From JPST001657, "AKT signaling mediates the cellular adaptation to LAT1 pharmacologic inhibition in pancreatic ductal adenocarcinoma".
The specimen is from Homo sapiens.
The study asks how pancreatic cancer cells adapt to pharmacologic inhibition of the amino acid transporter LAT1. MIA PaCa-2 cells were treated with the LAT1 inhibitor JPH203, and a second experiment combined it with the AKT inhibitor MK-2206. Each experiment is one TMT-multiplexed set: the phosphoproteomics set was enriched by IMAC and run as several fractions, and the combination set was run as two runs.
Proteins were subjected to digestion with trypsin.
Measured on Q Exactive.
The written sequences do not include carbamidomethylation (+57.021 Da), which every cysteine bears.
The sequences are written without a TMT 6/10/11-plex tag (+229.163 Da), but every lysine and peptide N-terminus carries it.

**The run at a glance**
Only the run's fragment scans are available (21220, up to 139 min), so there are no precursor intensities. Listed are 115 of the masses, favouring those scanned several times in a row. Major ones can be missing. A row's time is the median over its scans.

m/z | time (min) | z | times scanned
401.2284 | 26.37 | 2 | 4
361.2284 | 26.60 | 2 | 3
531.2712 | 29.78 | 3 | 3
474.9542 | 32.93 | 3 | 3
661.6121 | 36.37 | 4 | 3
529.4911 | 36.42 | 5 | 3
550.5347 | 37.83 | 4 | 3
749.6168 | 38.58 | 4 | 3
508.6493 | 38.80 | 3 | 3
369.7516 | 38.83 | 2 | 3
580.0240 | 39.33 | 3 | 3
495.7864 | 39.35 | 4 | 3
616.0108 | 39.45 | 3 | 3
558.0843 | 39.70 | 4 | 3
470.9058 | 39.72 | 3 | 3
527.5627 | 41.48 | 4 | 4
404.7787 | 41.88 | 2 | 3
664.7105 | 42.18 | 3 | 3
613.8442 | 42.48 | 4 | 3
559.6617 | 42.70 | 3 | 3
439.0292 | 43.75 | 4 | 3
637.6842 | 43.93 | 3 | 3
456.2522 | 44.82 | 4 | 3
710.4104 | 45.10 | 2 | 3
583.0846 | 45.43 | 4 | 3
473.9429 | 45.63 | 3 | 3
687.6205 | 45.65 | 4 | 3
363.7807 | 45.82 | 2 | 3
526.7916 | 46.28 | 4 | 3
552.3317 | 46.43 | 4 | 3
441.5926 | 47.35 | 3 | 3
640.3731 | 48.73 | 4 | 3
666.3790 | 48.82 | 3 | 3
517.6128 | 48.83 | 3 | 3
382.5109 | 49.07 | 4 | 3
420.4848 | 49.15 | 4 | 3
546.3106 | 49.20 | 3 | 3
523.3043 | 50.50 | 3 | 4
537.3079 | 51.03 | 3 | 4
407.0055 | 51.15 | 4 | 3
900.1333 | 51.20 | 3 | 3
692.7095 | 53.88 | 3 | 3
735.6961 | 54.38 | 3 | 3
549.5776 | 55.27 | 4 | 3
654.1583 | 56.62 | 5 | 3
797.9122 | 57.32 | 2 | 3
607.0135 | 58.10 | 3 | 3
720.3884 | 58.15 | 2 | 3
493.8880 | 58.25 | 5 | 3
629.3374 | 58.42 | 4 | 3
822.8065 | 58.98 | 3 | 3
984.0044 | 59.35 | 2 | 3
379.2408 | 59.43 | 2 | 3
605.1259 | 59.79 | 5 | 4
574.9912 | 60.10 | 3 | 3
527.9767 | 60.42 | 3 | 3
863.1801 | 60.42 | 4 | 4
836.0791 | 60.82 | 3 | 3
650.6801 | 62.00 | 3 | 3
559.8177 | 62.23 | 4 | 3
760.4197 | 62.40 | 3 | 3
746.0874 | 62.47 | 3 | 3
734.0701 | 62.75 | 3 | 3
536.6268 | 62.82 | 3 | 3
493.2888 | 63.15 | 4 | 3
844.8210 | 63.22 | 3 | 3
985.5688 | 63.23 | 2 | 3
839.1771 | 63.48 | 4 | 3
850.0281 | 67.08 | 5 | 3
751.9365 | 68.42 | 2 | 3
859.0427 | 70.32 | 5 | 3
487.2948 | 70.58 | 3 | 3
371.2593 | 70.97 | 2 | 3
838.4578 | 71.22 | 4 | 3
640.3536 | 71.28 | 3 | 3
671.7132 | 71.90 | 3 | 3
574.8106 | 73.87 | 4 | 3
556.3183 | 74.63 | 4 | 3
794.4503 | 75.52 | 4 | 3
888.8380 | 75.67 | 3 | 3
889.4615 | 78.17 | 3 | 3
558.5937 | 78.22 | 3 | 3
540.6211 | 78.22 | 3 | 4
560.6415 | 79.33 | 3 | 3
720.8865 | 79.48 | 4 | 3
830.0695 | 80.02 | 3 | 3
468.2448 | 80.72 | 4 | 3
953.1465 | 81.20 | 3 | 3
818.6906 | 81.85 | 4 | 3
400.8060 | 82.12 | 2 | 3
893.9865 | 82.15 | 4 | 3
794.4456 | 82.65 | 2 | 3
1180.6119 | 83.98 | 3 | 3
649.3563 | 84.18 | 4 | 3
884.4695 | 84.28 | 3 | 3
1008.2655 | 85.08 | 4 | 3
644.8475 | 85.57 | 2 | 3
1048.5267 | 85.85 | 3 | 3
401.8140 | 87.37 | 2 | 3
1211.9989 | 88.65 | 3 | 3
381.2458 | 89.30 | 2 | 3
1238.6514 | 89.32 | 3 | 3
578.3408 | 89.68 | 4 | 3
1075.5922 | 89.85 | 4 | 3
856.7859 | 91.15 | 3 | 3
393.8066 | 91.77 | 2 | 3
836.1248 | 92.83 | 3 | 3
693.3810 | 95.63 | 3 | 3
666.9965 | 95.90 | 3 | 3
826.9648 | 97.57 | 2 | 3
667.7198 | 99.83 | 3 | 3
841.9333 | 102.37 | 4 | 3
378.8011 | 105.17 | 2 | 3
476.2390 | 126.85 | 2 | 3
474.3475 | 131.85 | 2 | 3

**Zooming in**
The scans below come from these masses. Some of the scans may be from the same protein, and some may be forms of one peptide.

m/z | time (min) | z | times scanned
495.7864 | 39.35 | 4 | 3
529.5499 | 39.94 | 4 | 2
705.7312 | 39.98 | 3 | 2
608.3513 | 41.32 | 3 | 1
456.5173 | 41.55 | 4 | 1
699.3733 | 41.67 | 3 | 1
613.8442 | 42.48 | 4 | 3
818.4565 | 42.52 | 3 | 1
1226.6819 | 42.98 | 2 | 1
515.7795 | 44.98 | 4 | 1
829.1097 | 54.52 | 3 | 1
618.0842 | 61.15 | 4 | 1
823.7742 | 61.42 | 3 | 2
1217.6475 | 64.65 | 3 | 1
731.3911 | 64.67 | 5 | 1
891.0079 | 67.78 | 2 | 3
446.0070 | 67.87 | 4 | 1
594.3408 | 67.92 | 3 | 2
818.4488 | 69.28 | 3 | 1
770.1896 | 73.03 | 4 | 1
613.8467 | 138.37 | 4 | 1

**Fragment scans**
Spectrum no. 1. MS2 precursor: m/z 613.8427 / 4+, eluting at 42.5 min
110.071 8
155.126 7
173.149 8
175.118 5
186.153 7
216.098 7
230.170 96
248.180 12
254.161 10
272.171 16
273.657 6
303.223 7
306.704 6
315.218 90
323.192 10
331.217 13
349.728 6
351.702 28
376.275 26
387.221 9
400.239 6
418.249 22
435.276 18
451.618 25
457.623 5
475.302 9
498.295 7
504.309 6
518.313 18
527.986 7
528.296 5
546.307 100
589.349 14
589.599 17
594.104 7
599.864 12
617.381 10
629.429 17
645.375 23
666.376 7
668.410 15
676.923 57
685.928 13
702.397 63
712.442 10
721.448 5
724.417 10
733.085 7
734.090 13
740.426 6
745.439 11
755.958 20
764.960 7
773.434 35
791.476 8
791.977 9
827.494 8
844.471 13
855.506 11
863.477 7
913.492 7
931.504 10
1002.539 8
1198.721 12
Ions assigned:
- b3, 546.307
- intact tag, 230.170
- y3(2+), 315.218
- b5, 702.397
- y8-H3PO4(2+), 676.923
- b6, 773.434
- y1, 376.275
- b4, 645.375
- b2, 418.249
- y10-H3PO4(2+), 755.958
- a3, 518.313
- prec-H3PO4(4+) M+1, 589.599
- y3, 629.429
- prec-H3PO4(4+), 589.349
- b1, 331.217
- b7, 844.471
- y13-H3PO4(2+), 855.506
- a6, 745.439
- b8, 931.504
- a4, 617.381
- PR internal, 254.161
- y9-H3PO4(2+), 712.442
- y11-H3PO4(2+) M+1, 791.977
- y5-H3PO4, 827.494
- y11-H3PO4(2+), 791.476
- b9, 1002.539
- b8-H2O, 913.492
- SQ internal, 216.098
- b14-H3PO4(2+), 863.477
- a1, 303.223
- y3-NH3(2+), 306.704
- b2-H2O, 400.239
- y4-H3PO4(2+), 349.728
- b3-H2O, 528.296
Likeliest peptide: TSQVGAASAPAKES(+79.97)PRK (almost certain)

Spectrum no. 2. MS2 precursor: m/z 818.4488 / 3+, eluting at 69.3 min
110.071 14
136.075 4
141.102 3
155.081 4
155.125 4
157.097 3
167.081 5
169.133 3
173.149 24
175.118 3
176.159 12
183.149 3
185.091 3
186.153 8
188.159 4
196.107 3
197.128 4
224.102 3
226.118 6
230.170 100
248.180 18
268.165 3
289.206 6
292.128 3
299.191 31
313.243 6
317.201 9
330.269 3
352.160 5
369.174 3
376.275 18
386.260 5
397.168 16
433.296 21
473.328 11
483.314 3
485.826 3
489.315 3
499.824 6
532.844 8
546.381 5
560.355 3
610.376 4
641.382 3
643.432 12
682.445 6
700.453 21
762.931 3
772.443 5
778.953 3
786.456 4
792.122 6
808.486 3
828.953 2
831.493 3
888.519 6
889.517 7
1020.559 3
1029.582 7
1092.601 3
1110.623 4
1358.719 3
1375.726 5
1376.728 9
Ions assigned:
- intact tag, 230.170
- y5, 700.453
- y2, 433.296
- y1, 376.275
- y4, 643.432
- b1, 317.201
- y7, 888.519
- PQVK internal, 682.445
- a1, 289.206
- b5(2+), 499.824
- a2, 386.260
- y3, 546.381
- b11-H3PO4(2+), 762.931
- y6, 831.493
- b4, 641.382
- GPL internal, 268.165
Likeliest peptide: SPQVKPAS(+79.97)TMGMGPLGK (about even); or SPQVKPAST(+79.97)MGMGPLGK (less likely); or S(+79.97)PQVKPASTMGMGPLGK (less likely)
Too few site-determining ions to place the modification firmly.

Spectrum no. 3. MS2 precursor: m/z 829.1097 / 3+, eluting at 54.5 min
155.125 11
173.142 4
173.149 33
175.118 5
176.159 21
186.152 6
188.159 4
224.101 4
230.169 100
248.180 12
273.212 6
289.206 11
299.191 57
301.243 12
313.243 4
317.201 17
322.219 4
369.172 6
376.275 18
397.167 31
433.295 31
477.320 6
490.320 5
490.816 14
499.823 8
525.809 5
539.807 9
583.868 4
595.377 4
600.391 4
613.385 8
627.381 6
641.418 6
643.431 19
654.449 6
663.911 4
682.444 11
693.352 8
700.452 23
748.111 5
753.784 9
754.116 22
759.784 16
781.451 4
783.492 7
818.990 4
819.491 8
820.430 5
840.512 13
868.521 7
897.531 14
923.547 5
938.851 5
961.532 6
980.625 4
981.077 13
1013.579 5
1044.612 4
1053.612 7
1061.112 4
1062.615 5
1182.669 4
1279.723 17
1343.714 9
Ions assigned:
- intact tag, 230.169
- b1, 397.167
- y2, 433.295
- y5, 700.452
- y4, 643.431
- y1, 376.275
- b5-H3PO4(2+), 490.816
- y7-CH4SO, 840.512
- PQVK internal, 682.444
- b5(2+), 539.807
- y12-CH4SO, 1343.714
- KPAS internal, 613.385
- y6-CH4SO, 783.492
- a1, 369.172
- b5-H3PO4, 980.625
- y4(2+), 322.219
Likeliest peptide: S(+79.97)PQVKPASTM(+15.99)GM(+15.99)GPLGK (highly likely)

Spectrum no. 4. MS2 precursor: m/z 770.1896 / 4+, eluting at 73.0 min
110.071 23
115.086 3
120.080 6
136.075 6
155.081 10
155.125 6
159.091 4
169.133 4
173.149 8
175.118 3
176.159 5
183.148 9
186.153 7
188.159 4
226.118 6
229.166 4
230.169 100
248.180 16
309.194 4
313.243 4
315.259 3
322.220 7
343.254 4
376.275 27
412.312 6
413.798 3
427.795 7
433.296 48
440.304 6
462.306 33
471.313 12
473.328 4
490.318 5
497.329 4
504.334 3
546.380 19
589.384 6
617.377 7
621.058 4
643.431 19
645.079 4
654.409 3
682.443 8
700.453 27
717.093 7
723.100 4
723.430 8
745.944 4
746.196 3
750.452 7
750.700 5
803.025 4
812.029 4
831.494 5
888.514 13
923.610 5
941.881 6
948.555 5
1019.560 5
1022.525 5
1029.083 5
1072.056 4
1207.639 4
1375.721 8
Against scan 3, this peptide measures about 592.42 Da heavier. The peaks in common include scan 3's y1, y2, y4, y4(2+) and y5.
Ions assigned:
- intact tag, 230.169
- y2, 433.296
- b5-H3PO4(2+), 462.306
- y1, 376.275
- y5, 700.453
- y4, 643.431
- y3, 546.380
- y7, 888.514
- GP internal, 155.081
- y12, 1375.721
- PQVK internal, 682.443
- y4(2+), 322.220
- b4(2+), 427.795
- b2, 440.304
- PQ internal, 226.118
- a2, 412.312
- b5-H3PO4, 923.610
- y8, 1019.560
- y16(2+), 1029.083
- y6, 831.494
- b9-H3PO4(2+), 803.025
- b3, 497.329
- y10, 1207.639
Likeliest peptide: PLGKS(+79.97)PQVKPASTMGMGPLGK (almost certain)

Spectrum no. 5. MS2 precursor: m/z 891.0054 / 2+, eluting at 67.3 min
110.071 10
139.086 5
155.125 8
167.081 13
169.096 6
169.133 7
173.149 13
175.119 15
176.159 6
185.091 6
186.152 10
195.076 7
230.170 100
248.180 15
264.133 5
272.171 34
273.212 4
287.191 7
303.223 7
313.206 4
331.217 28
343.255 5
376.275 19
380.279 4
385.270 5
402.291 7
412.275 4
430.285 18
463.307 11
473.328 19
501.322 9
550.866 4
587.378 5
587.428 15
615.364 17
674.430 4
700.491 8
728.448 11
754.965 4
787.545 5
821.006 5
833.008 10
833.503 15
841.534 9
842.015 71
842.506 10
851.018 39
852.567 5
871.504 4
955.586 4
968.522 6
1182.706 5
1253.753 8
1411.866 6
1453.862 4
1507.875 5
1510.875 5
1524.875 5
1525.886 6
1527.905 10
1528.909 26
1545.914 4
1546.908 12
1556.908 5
Ions assigned:
- intact tag, 230.170
- prec-H3PO4(2+), 842.015
- y2, 272.171
- b1, 331.217
- a3, 473.328
- b2, 430.285
- b4, 615.364
- y1, 175.119
- b5, 728.448
- y6-H3PO4, 842.506
- b3, 501.322
- b6, 841.534
- y10-H3PO4, 1253.753
- a1, 303.223
- a2, 402.291
- b10-H3PO4, 1411.866
- y9-H3PO4, 1182.706
- y7-H3PO4, 955.586
- b2-H2O, 412.275
- b11-H3PO4(2+), 754.965
Likeliest peptide: TVANLLSGKS(+79.97)PR (highly likely); or TVANLLS(+79.97)GKSPR (less likely)
Too few site-determining ions to place the modification firmly.

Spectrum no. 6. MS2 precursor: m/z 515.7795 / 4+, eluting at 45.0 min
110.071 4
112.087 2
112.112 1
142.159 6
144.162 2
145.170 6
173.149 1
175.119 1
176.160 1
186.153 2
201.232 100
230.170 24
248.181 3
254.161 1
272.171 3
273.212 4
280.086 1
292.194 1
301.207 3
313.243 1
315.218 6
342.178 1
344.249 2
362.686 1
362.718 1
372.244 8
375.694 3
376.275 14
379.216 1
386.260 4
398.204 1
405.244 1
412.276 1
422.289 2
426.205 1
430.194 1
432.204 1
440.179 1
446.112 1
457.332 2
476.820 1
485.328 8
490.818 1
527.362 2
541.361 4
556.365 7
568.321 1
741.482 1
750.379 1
Ions assigned:
- intact tag, 230.170
- y1, 376.275
- b2, 372.244
- y3(2+), 315.218
- a1, 273.212
- b1, 301.207
- imm(R-NH3), 112.087
- a2, 344.249
- b7(2+), 568.321
Likeliest peptide: AAS(+79.97)APAKES(+79.97)PRK (highly likely)

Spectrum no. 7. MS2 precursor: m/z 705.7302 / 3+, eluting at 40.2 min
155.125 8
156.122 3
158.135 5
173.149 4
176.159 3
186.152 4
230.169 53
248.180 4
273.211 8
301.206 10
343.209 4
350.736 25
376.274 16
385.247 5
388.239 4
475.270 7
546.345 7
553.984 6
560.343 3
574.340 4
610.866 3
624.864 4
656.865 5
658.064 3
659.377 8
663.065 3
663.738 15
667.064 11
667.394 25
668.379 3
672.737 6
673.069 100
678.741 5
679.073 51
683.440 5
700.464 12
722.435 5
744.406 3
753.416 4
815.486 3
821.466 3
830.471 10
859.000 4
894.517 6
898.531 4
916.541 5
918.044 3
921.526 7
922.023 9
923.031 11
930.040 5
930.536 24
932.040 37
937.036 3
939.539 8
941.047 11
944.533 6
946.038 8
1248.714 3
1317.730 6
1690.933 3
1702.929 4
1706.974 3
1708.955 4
Ions assigned:
- prec-H3PO4(3+), 673.069
- intact tag, 230.169
- y4(2+), 350.736
- y1, 376.274
- y4, 700.464
- b1, 301.206
- a1, 273.211
- b9-H3PO4(2+), 659.377
- a4, 546.345
- b3, 475.270
- b9-H3PO4, 1317.730
- y5-H3PO4(2+), 385.247
- y4-NH3, 683.440
- y9-H3PO4(2+), 722.435
- b8(2+), 624.864
- b4, 574.340
- b2, 388.239
- y6-H3PO4, 898.531
- y12-H3PO4(2+), 859.000
- y7-H2O(2+), 668.379
- b12-H3PO4(2+), 821.466
- b8, 1248.714
- b7(2+), 560.343
- b6-H2O, 744.406
- y11-H3PO4(2+), 815.486
Likeliest peptide: ASSVSTKES(+79.97)PARK (almost certain)

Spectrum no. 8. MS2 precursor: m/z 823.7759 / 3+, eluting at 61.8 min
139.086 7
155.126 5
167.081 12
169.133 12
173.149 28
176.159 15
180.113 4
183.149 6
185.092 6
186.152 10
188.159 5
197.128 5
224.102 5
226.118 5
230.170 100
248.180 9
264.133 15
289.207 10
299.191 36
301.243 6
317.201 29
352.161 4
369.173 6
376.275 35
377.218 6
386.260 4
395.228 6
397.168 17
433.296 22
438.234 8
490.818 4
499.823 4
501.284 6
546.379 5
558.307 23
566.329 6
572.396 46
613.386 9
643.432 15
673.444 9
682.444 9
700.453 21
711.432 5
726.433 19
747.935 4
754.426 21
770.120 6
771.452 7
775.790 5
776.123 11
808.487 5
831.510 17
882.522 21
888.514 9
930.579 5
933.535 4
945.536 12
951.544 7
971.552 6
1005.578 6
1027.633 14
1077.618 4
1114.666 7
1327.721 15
Compared with scan 3, this peptide measures about 16.00 Da lighter. The peaks in common include scan 3's b1, y1, y2, y4 and y5.
Ions assigned:
- intact tag, 230.170
- y1, 376.275
- y2, 433.296
- y5, 700.453
- b1, 397.168
- y4, 643.432
- y12-CH4SO, 1327.721
- y7, 888.514
- y8-CH4SO, 971.552
- a1, 369.173
- y3, 546.379
- b5-H3PO4(2+), 490.818
Likeliest peptide: S(+79.97)PQVKPASTM(+15.99)GMGPLGK (highly likely)

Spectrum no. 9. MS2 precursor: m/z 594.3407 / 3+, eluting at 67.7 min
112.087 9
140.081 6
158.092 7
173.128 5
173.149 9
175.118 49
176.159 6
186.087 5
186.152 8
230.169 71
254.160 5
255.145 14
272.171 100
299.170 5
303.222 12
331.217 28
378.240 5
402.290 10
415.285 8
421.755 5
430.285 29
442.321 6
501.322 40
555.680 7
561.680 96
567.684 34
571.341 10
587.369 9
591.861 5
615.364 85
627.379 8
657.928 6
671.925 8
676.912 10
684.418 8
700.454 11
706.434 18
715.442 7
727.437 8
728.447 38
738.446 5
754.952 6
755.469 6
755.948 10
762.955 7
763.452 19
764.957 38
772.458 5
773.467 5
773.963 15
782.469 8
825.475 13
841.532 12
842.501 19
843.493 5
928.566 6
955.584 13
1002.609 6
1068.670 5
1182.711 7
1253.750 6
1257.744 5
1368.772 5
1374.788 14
The same neutral mass as scan 5, at another charge and at about the same time. Recurring here: that scan's b1, b2, b3, b4, b5, b6, y1 and y2.
Ions assigned:
- y2, 272.171
- prec-H3PO4(3+), 561.680
- b4, 615.364
- intact tag, 230.169
- y1, 175.118
- b3, 501.322
- b5, 728.447
- b2, 430.285
- b1, 331.217
- y6-H3PO4, 842.501
- b10-H3PO4(2+), 706.434
- y2-NH3, 255.145
- y7-H3PO4, 955.584
- a1, 303.222
- b6, 841.532
- a5, 700.454
- a2, 402.290
- y11-H3PO4(2+), 676.912
- a4, 587.369
- imm(R-NH3), 112.087
- GK internal, 415.285
- y10-H3PO4(2+), 627.379
- b9(2+), 671.925
- y9-H3PO4, 1182.711
- y1-NH3, 158.092
- y5-H3PO4, 755.469
- b7, 928.566
- y10-H3PO4, 1253.750
- y2-H2O, 254.160
- AN internal, 186.087
- y6-H3PO4(2+), 421.755
- y8-H3PO4, 1068.670
- y9-H3PO4(2+), 591.861
- ANL internal, 299.170
- y5-H3PO4(2+), 378.240
Likeliest peptide: TVANLLSGKS(+79.97)PR (almost certain)

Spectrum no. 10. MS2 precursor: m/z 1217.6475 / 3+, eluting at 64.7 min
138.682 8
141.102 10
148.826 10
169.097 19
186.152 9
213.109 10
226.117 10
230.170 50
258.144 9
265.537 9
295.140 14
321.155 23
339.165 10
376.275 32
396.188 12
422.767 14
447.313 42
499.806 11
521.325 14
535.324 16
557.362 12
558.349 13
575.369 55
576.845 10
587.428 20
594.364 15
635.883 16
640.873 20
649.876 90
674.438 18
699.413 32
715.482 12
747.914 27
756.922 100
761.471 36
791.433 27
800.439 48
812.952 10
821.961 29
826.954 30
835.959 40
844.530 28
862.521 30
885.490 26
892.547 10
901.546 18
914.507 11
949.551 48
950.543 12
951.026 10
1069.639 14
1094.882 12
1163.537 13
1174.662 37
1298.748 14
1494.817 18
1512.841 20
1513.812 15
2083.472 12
Ions assigned:
- b10(2+), 756.922
- b8(2+), 649.876
- y3, 575.369
- intact tag, 230.170
- y7, 949.551
- b11(2+), 800.439
- y2, 447.313
- b12(2+), 835.959
- y9, 1174.662
- y5, 761.471
- y1, 376.275
- b9(2+), 699.413
- y6, 862.521
- b12-H2O(2+), 826.954
- b3, 844.530
- b11-H2O(2+), 791.433
- b10-H2O(2+), 747.914
- b13(2+), 885.490
- b8-H2O(2+), 640.873
- b1, 587.428
- b10, 1512.841
- PA internal, 169.097
- y4, 674.438
- b10-H2O, 1494.817
- b4, 901.546
- b6(2+), 535.324
- b8, 1298.748
- b6, 1069.639
- b3(2+), 422.767
- y3-NH3, 558.349
- b2, 715.482
- y3-H2O, 557.362
- b5(2+), 499.806
- PQ internal, 226.117
- b7-H2O(2+), 576.845
- PA-CO internal, 141.102
- SAV internal, 258.144
Likeliest peptide: KQEGPATQVDSAVGTLPATS(+79.97)PQSTSVQAK (more likely than not); or KQEGPATQVDSAVGT(+79.97)LPATSPQSTSVQAK (less likely); or KQEGPATQVDSAVGTLPAT(+79.97)SPQSTSVQAK (less likely)
Too few site-determining ions to place the modification firmly.

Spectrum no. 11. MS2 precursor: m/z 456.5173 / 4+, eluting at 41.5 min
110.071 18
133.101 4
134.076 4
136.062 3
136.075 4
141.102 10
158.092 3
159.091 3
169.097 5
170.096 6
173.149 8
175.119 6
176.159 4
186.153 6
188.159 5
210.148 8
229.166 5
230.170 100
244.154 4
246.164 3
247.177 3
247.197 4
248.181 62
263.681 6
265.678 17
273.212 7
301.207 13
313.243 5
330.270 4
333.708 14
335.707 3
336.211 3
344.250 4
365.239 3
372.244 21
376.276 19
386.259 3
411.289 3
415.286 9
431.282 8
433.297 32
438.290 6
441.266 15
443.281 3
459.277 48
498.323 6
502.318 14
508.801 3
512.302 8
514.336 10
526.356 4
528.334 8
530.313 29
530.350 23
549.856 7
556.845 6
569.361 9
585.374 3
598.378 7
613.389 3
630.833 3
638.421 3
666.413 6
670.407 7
Ions assigned:
- intact tag, 230.170
- b3, 459.277
- y2, 433.297
- b4, 530.313
- y3, 530.350
- b2, 372.244
- y1, 376.276
- y3(2+), 265.678
- b3-H2O, 441.266
- a4, 502.318
- b1, 301.207
- AP-CO internal, 141.102
- y6-H3PO4(2+), 514.336
- y2-H2O, 415.286
- a3, 431.282
- b4-H2O, 512.302
- b7(2+), 528.334
- y8-H3PO4(2+), 598.378
- y7-H3PO4(2+), 549.856
- a1, 273.212
- y5-H3PO4, 670.407
- b8(2+), 556.845
- AP internal, 169.097
- a2, 344.250
- PAK internal, 526.356
- y4-H3PO4, 613.389
- y5-H3PO4(2+), 335.707
Likeliest peptide: AASAPAKGT(+79.97)PGK (almost certain)

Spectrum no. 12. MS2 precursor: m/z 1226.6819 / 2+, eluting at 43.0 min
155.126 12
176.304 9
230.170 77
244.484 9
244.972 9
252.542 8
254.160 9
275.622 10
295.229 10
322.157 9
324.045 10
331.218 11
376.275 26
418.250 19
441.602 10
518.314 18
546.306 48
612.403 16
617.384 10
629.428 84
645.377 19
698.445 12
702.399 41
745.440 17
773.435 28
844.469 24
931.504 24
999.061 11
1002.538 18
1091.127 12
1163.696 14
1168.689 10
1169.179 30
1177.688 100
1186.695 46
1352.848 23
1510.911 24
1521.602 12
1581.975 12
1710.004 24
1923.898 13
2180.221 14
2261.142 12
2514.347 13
Same neutral mass as scan 1, in a different charge state. Recurring here: scan 1's b4, b5, b6, b7, b8, b9, y1 and y3.
Ions assigned:
- prec-H3PO4(2+), 1177.688
- y3, 629.428
- intact tag, 230.170
- b3, 546.306
- b5, 702.399
- b6, 773.435
- y1, 376.275
- b8, 931.504
- y13-H3PO4, 1710.004
- y10-H3PO4, 1510.911
- b7, 844.469
- y8-H3PO4, 1352.848
- b4, 645.377
- b2, 418.250
- a3, 518.314
- b9, 1002.538
- a6, 745.440
- y3-NH3, 612.403
- y4-H3PO4, 698.445
- b1, 331.218
- a4, 617.384
- PR internal, 254.160
Likeliest peptide: TSQVGAASAPAKES(+79.97)PRK (almost certain)

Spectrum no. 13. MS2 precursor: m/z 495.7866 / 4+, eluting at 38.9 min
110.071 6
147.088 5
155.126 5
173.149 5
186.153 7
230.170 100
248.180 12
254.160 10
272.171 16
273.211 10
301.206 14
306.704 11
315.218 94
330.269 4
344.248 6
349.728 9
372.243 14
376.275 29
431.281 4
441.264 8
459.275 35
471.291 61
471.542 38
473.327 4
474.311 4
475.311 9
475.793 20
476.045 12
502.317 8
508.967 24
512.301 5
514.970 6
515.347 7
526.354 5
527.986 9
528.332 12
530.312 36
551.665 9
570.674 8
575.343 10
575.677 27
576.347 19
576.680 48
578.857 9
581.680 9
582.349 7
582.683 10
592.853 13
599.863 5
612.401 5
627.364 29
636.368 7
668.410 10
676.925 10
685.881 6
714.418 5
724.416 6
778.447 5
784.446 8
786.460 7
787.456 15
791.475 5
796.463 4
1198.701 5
Relative to scan 6, the neutral mass is about 79.97 Da lighter. Recurring here: that scan's b1, b2, y1 and y3(2+). Moved by the same mass, divided by the ion's charge: that scan's b7(2+) to 528.332.
Ions assigned:
- intact tag, 230.170
- y3(2+), 315.218
- prec-H3PO4(4+), 471.291
- prec-H3PO4(4+) M+1, 471.542
- b4, 530.312
- b3, 459.275
- y1, 376.275
- b5, 627.364
- b1, 301.206
- b2, 372.243
- b8(2+), 592.853
- b7(2+), 528.332
- y3-NH3(2+), 306.704
- a1, 273.211
- PR internal, 254.160
- y8-H3PO4(2+), 676.925
- y4-H3PO4(2+), 349.728
- a4, 502.317
- b3-H2O, 441.264
- y2-NH3, 515.347
- a2, 344.248
- b4-H2O, 512.301
- y11-H3PO4(2+), 791.475
- PAK internal, 526.354
- y3-NH3, 612.401
- a3, 431.281
Likeliest peptide: AASAPAKES(+79.97)PRK (almost certain)

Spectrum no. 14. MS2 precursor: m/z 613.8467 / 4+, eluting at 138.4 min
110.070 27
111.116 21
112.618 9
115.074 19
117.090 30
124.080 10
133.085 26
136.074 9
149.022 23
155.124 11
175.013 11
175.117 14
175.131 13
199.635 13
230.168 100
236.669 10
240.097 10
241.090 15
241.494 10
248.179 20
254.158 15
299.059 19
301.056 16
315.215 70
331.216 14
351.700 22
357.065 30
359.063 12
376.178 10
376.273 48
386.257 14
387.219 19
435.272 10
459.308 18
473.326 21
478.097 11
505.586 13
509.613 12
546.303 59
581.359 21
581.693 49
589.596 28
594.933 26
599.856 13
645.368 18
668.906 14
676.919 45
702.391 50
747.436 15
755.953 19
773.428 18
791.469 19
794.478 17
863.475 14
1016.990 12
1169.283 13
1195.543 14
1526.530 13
Same neutral mass as scan 12, at another charge, but 95 min later. The peaks in common include that scan's b1, b3, b4, b5, b6 and y1.
Ions assigned:
- intact tag, 230.168
- y3(2+), 315.215
- b3, 546.303
- b5, 702.391
- y1, 376.273
- y8-H3PO4(2+), 676.919
- y10-H3PO4(2+), 755.953
- y11-H3PO4(2+), 791.469
- b6, 773.428
- b4, 645.368
- b1, 331.216
- b14-H3PO4(2+), 863.475
Likeliest peptide: TSQVGAASAPAKES(+79.97)PRK (almost certain)

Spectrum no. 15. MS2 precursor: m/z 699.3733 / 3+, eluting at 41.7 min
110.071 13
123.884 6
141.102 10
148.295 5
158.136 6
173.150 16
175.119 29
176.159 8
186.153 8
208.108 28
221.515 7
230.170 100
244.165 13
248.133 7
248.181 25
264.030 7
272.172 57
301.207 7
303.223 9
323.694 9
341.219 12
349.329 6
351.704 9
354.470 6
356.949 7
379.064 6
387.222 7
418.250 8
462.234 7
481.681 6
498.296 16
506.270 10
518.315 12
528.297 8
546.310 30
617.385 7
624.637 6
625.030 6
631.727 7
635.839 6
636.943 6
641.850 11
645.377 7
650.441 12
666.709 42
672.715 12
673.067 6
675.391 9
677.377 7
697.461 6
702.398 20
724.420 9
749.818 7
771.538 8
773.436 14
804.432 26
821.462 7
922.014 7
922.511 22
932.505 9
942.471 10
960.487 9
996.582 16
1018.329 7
Ions assigned:
- intact tag, 230.170
- y2, 272.172
- b3, 546.310
- y1, 175.119
- b5, 702.398
- y7-H3PO4(2+), 498.296
- b6, 773.436
- a3, 518.315
- a1, 303.223
- b2, 418.250
- b3-H2O, 528.297
- b4, 645.377
- a4, 617.385
Likeliest peptide: TSQVGAASAPAKES(+79.97)PR selected as M+1 (highly likely)

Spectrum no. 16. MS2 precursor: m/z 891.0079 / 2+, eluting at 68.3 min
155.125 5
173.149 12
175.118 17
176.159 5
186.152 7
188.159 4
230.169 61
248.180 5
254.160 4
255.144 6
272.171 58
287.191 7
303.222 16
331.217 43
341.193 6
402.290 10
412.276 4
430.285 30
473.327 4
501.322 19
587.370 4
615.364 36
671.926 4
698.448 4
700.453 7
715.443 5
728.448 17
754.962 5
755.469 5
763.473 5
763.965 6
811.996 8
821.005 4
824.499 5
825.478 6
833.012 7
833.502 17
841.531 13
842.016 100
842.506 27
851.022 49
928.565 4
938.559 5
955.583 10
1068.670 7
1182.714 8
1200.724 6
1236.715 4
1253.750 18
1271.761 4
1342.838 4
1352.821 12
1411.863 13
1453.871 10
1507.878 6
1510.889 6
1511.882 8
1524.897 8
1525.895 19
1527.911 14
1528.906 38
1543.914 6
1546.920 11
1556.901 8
Same neutral mass as scan 9, in a different charge state. Recurring here: scan 9's b3, b4, b5, b6, b7, b9(2+), y1 and y2.
Ions assigned:
- prec-H3PO4(2+), 842.016
- intact tag, 230.169
- y2, 272.171
- b1, 331.217
- b4, 615.364
- b2, 430.285
- y6-H3PO4, 842.506
- b3, 501.322
- y10-H3PO4, 1253.750
- y1, 175.118
- b5, 728.448
- a1, 303.222
- b6, 841.531
- b10-H3PO4, 1411.863
- y11-H3PO4, 1352.821
- y7-H3PO4, 955.583
- a2, 402.290
- y9-H3PO4, 1182.714
- y8-H3PO4, 1068.670
- a5, 700.453
- y2-NH3, 255.144
- y3-H3PO4, 341.193
- b6-NH3, 824.499
- y5-H3PO4, 755.469
- b11-H3PO4(2+), 754.962
- y2-H2O, 254.160
- b9(2+), 671.926
- a4, 587.370
- b2-H2O, 412.276
- b7, 928.565
- b9, 1342.838
- a3, 473.327
- y4-H3PO4, 698.448
Likeliest peptide: TVANLLSGKS(+79.97)PR (almost certain)

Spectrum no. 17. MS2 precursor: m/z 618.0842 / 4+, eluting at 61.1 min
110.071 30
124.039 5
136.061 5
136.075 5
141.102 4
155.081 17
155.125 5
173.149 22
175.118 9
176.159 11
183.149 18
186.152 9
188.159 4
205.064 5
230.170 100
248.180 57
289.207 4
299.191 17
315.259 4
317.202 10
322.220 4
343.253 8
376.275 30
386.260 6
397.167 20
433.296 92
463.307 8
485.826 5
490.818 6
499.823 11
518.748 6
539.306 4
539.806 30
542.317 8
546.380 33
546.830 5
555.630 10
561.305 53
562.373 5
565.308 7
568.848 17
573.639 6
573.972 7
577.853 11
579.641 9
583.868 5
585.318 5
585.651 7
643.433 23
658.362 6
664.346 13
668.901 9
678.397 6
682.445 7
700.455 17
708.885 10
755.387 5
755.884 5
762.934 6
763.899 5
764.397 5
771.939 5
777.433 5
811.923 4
Same neutral mass as scan 8, at another charge. A modification may sit on another residue here, which would move the fragments between the two sites. The peaks in common include that scan's b1, y1, y2, y3, y4 and y5.
Ions assigned:
- intact tag, 230.170
- y2, 433.296
- y3, 546.380
- y1, 376.275
- b5(2+), 539.806
- y4, 643.433
- b1, 397.167
- y5, 700.455
- b9-H2O(2+), 708.885
- b9-H3PO4(2+), 668.901
- PQVK internal, 682.445
- b11-H3PO4(2+), 762.934
- b5-H3PO4(2+), 490.818
- b8-H2O(2+), 658.362
- y4(2+), 322.220
- b11(2+), 811.923
Likeliest peptide: S(+79.97)PQVKPASTMGM(+15.99)GPLGK (highly likely); or SPQVKPAS(+79.97)TMGM(+15.99)GPLGK (less likely)
Too few site-determining ions to place the modification firmly.

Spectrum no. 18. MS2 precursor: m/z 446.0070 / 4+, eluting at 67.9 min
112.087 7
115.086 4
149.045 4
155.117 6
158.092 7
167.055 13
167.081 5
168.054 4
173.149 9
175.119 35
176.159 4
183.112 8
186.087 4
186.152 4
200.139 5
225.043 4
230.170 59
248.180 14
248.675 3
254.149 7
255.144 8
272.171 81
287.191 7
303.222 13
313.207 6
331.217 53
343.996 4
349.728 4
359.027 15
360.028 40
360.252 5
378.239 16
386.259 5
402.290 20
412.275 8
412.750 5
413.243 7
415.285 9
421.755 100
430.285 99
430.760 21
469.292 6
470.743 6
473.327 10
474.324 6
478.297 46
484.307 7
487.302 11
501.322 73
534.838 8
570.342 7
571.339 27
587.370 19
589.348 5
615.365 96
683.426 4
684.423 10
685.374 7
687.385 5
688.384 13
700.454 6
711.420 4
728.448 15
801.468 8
Same neutral mass as scan 9, at another charge and at about the same time. Shared peaks include that scan's b1, b2, b3, b4, b5, y1 and y2.
Ions assigned:
- y6-H3PO4(2+), 421.755
- b2, 430.285
- b4, 615.365
- y2, 272.171
- b3, 501.322
- intact tag, 230.170
- b1, 331.217
- y7-H3PO4(2+), 478.297
- y1, 175.119
- a2, 402.290
- a4, 587.370
- y5-H3PO4(2+), 378.239
- b5, 728.448
- a1, 303.222
- a3, 473.327
- GK internal, 415.285
- y8-H3PO4(2+), 534.838
- y2-NH3, 255.144
- b2-H2O, 412.275
- y1-NH3, 158.092
- imm(R-NH3), 112.087
- y6(2+), 470.743
- a5, 700.454
- b5-NH3, 711.420
- AN internal, 186.087
- y4-H3PO4(2+), 349.728
Likeliest peptide: TVANLLSGKS(+79.97)PR (almost certain)

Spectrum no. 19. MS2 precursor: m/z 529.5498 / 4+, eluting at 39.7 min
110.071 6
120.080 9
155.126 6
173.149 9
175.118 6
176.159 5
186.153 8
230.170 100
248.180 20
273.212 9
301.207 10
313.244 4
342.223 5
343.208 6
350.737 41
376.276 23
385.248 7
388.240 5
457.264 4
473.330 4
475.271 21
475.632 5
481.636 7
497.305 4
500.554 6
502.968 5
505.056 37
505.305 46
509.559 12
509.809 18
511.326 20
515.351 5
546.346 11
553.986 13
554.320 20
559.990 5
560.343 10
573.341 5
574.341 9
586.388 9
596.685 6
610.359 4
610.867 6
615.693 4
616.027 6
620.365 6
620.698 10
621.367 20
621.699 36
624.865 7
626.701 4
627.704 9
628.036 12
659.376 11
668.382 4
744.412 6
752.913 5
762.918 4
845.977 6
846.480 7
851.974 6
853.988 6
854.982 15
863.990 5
Same neutral mass as scan 7, at another charge. The peaks in common include scan 7's b1, b2, b3, b4, b7(2+), b8(2+), y1 and y4(2+).
Ions assigned:
- intact tag, 230.170
- prec-H3PO4(4+) M+1, 505.305
- y4(2+), 350.737
- prec-H3PO4(4+), 505.056
- y1, 376.276
- b3, 475.271
- a4, 546.346
- b9-H3PO4(2+), 659.376
- b1, 301.207
- b7(2+), 560.343
- b4, 574.341
- y3-NH3, 586.388
- a1, 273.212
- b8(2+), 624.865
- y5-H3PO4(2+), 385.248
- b6-H2O, 744.412
- b2, 388.240
- y2-NH3, 515.351
- y4-NH3(2+), 342.223
- y7-H2O(2+), 668.382
- y9-NH3(2+), 762.918
- b3-H2O, 457.264
Likeliest peptide: ASSVSTKES(+79.97)PARK (almost certain)

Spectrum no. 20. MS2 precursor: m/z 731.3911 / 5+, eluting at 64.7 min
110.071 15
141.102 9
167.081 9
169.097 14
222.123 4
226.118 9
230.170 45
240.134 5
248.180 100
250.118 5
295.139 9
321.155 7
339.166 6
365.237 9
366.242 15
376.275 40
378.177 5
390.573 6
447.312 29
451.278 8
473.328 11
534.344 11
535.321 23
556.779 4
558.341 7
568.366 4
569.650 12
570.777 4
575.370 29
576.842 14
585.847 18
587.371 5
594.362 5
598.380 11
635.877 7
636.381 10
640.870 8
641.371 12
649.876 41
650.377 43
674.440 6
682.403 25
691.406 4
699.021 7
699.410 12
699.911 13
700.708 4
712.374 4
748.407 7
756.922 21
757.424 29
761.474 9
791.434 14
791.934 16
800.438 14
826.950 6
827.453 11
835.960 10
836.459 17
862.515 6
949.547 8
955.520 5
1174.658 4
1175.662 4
Ions assigned:
- intact tag, 230.170
- b8(2+) M+1, 650.377
- b8(2+), 649.876
- y1, 376.275
- y3, 575.370
- b10(2+) M+1, 757.424
- y2, 447.312
- b6(2+), 535.321
- b10(2+), 756.922
- b7(2+), 585.847
- b12(2+) M+1, 836.459
- b11-H2O(2+) M+1, 791.934
- b11-H2O(2+), 791.434
- b7-H2O(2+), 576.842
- b11(2+), 800.438
- PA internal, 169.097
- b9(2+) M+1, 699.911
- b9(2+), 699.410
- b8-H2O(2+) M+1, 641.371
- b12-H2O(2+) M+1, 827.453
- b12(2+), 835.960
- PA-CO internal, 141.102
- y5, 761.474
- PQ internal, 226.118
- y7, 949.547
- b8-H2O(2+), 640.870
- b4(2+), 451.278
- b10-NH3(2+), 748.407
- y3-NH3, 558.341
- b12-H2O(2+), 826.950
- y4, 674.440
- y6, 862.515
- b15-H3PO4(2+), 955.520
- y9 M+1, 1175.662
- y9, 1174.658
Likeliest peptide: KQEGPATQVDSAVGT(+79.97)LPATSPQSTSVQAK selected as M+2 (less likely); or KQEGPATQVDS(+79.97)AVGTLPATSPQSTSVQAK selected as M+2 (less likely); or KQEGPATQVDSAVGTLPATS(+79.97)PQSTSVQAK selected as M+2 (less likely)
Too few site-determining ions to place the modification firmly.

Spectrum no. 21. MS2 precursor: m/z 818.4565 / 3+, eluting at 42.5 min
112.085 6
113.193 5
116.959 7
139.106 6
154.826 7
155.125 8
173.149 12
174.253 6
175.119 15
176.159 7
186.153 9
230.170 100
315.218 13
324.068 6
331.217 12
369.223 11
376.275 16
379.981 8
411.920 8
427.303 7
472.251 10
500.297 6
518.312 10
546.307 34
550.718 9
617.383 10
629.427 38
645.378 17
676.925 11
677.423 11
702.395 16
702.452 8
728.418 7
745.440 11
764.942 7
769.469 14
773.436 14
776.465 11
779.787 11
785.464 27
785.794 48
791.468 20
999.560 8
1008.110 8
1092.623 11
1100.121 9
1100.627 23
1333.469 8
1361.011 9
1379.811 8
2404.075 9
Ions assigned:
- intact tag, 230.170
- prec-H3PO4(3+) M+1, 785.794
- y3, 629.427
- b3, 546.307
- prec-H3PO4(3+), 785.464
- y11-H3PO4(2+), 791.468
- b4, 645.378
- y1, 376.275
- b5, 702.395
- b6, 773.436
- y3(2+), 315.218
- b1, 331.217
- a6, 745.440
- y8-H3PO4(2+) M+1, 677.423
- y8-H3PO4(2+), 676.925
- a4, 617.383
- a3, 518.312
- imm(R-NH3), 112.085
Likeliest peptide: TSQVGAASAPAKES(+79.97)PRK selected as M+1 (highly likely)

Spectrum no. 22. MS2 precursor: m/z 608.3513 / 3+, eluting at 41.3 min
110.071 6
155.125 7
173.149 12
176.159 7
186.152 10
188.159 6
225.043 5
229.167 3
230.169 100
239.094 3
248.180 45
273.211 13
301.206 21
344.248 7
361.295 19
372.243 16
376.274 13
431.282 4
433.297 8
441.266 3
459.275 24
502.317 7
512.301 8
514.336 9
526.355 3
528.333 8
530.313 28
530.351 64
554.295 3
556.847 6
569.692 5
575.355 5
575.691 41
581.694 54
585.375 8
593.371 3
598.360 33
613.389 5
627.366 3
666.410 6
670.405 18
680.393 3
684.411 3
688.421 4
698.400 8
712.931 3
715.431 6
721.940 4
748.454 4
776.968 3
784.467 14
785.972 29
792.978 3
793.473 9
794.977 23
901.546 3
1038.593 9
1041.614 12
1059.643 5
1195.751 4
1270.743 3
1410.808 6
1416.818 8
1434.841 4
Same neutral mass as scan 11, at another charge and at about the same time. Shared peaks include that scan's b2, b3, b4, b7(2+), b8(2+), y1, y2 and y3.
Ions assigned:
- intact tag, 230.169
- y3, 530.351
- prec-H3PO4(3+), 575.691
- b9-H3PO4(2+), 598.360
- b4, 530.313
- b3, 459.275
- b1, 301.206
- y5-H3PO4, 670.405
- b2, 372.243
- a1, 273.211
- y1, 376.274
- y6-H3PO4(2+), 514.336
- b7(2+), 528.333
- b6, 698.400
- y2, 433.297
- b4-H2O, 512.301
- a4, 502.317
- a2, 344.248
- b8(2+), 556.847
- y4-H3PO4, 613.389
- a3, 431.282
- y8-H3PO4, 1195.751
- PAK internal, 526.355
- b5, 627.366
- b3-H2O, 441.266
- y11-H3PO4(2+), 712.931
- b6-H2O, 680.393
Likeliest peptide: AASAPAKGT(+79.97)PGK (almost certain)

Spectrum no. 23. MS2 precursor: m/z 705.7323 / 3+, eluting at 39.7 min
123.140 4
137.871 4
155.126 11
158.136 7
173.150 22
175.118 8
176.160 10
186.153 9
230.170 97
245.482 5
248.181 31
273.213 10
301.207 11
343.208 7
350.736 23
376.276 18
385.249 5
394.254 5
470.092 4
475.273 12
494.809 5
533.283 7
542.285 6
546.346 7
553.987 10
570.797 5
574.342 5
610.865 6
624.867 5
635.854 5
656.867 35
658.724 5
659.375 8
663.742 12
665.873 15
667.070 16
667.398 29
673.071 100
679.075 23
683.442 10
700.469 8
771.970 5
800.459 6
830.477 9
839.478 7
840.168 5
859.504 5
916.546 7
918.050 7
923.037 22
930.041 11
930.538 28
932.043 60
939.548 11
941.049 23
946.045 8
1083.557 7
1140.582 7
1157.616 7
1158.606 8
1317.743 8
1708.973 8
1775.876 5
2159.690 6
Ions assigned:
- prec-H3PO4(3+), 673.071
- intact tag, 230.170
- y4(2+), 350.736
- y1, 376.276
- b3, 475.273
- b1, 301.207
- y4-NH3, 683.442
- a1, 273.213
- b9-H3PO4, 1317.743
- b9-H3PO4(2+), 659.375
- y4, 700.469
- a4, 546.346
- y6, 916.546
- y5(2+), 394.254
- b4, 574.342
- y10-H3PO4(2+), 771.970
- y5-H2O(2+), 385.249
Likeliest peptide: ASSVS(+79.97)TKESPARK (about even); or ASSVSTKES(+79.97)PARK (less likely); or ASSVST(+79.97)KESPARK (less likely)
Too few site-determining ions to place the modification firmly.

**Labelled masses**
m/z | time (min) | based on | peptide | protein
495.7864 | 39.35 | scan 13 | AASAPAKES(+79.97)PRK | TCOF1
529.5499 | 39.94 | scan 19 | ASSVSTKES(+79.97)PARK | TCOF1
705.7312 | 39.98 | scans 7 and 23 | ASSVSTKES(+79.97)PARK | TCOF1
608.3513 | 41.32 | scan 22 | AASAPAKGT(+79.97)PGK | TCOF1
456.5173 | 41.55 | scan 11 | AASAPAKGT(+79.97)PGK | TCOF1
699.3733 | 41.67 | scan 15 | TSQVGAASAPAKES(+79.97)PR selected as M+1 | TCOF1
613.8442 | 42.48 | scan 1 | TSQVGAASAPAKES(+79.97)PRK | TCOF1
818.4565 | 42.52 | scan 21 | TSQVGAASAPAKES(+79.97)PRK selected as M+1 | TCOF1
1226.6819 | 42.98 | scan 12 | TSQVGAASAPAKES(+79.97)PRK | TCOF1
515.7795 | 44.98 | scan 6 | AAS(+79.97)APAKES(+79.97)PRK | TCOF1
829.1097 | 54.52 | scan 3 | S(+79.97)PQVKPASTM(+15.99)GM(+15.99)GPLGK | TCOF1
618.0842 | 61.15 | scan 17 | S(+79.97)PQVKPASTMGM(+15.99)GPLGK (site uncertain) | TCOF1
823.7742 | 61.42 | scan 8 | S(+79.97)PQVKPASTM(+15.99)GMGPLGK | TCOF1
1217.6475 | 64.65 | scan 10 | KQEGPATQVDSAVGTLPATS(+79.97)PQSTSVQAK (site uncertain) | a variant or close relative of TCOF1
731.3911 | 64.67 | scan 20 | KQEGPATQVDSAVGT(+79.97)LPATSPQSTSVQAK selected as M+2 (site uncertain) | a variant or close relative of TCOF1
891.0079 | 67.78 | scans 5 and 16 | TVANLLSGKS(+79.97)PR | TCOF1
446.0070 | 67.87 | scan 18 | TVANLLSGKS(+79.97)PR | TCOF1
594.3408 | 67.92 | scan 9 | TVANLLSGKS(+79.97)PR | TCOF1
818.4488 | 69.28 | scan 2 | SPQVKPAS(+79.97)TMGMGPLGK (site uncertain) | TCOF1
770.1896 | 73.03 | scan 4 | PLGKS(+79.97)PQVKPASTMGMGPLGK | TCOF1
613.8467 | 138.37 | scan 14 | TSQVGAASAPAKES(+79.97)PRK | TCOF1

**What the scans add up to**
- Scans 1, 2, 3, 4, 5, 6, 7, 8, 9, 10, 11, 12, 13, 14, 15, 16, 17, 18, 19, 20, 21, 22 and 23: 9 peptides of Treacle protein (TCOF1, Q13428) or of its close relatives.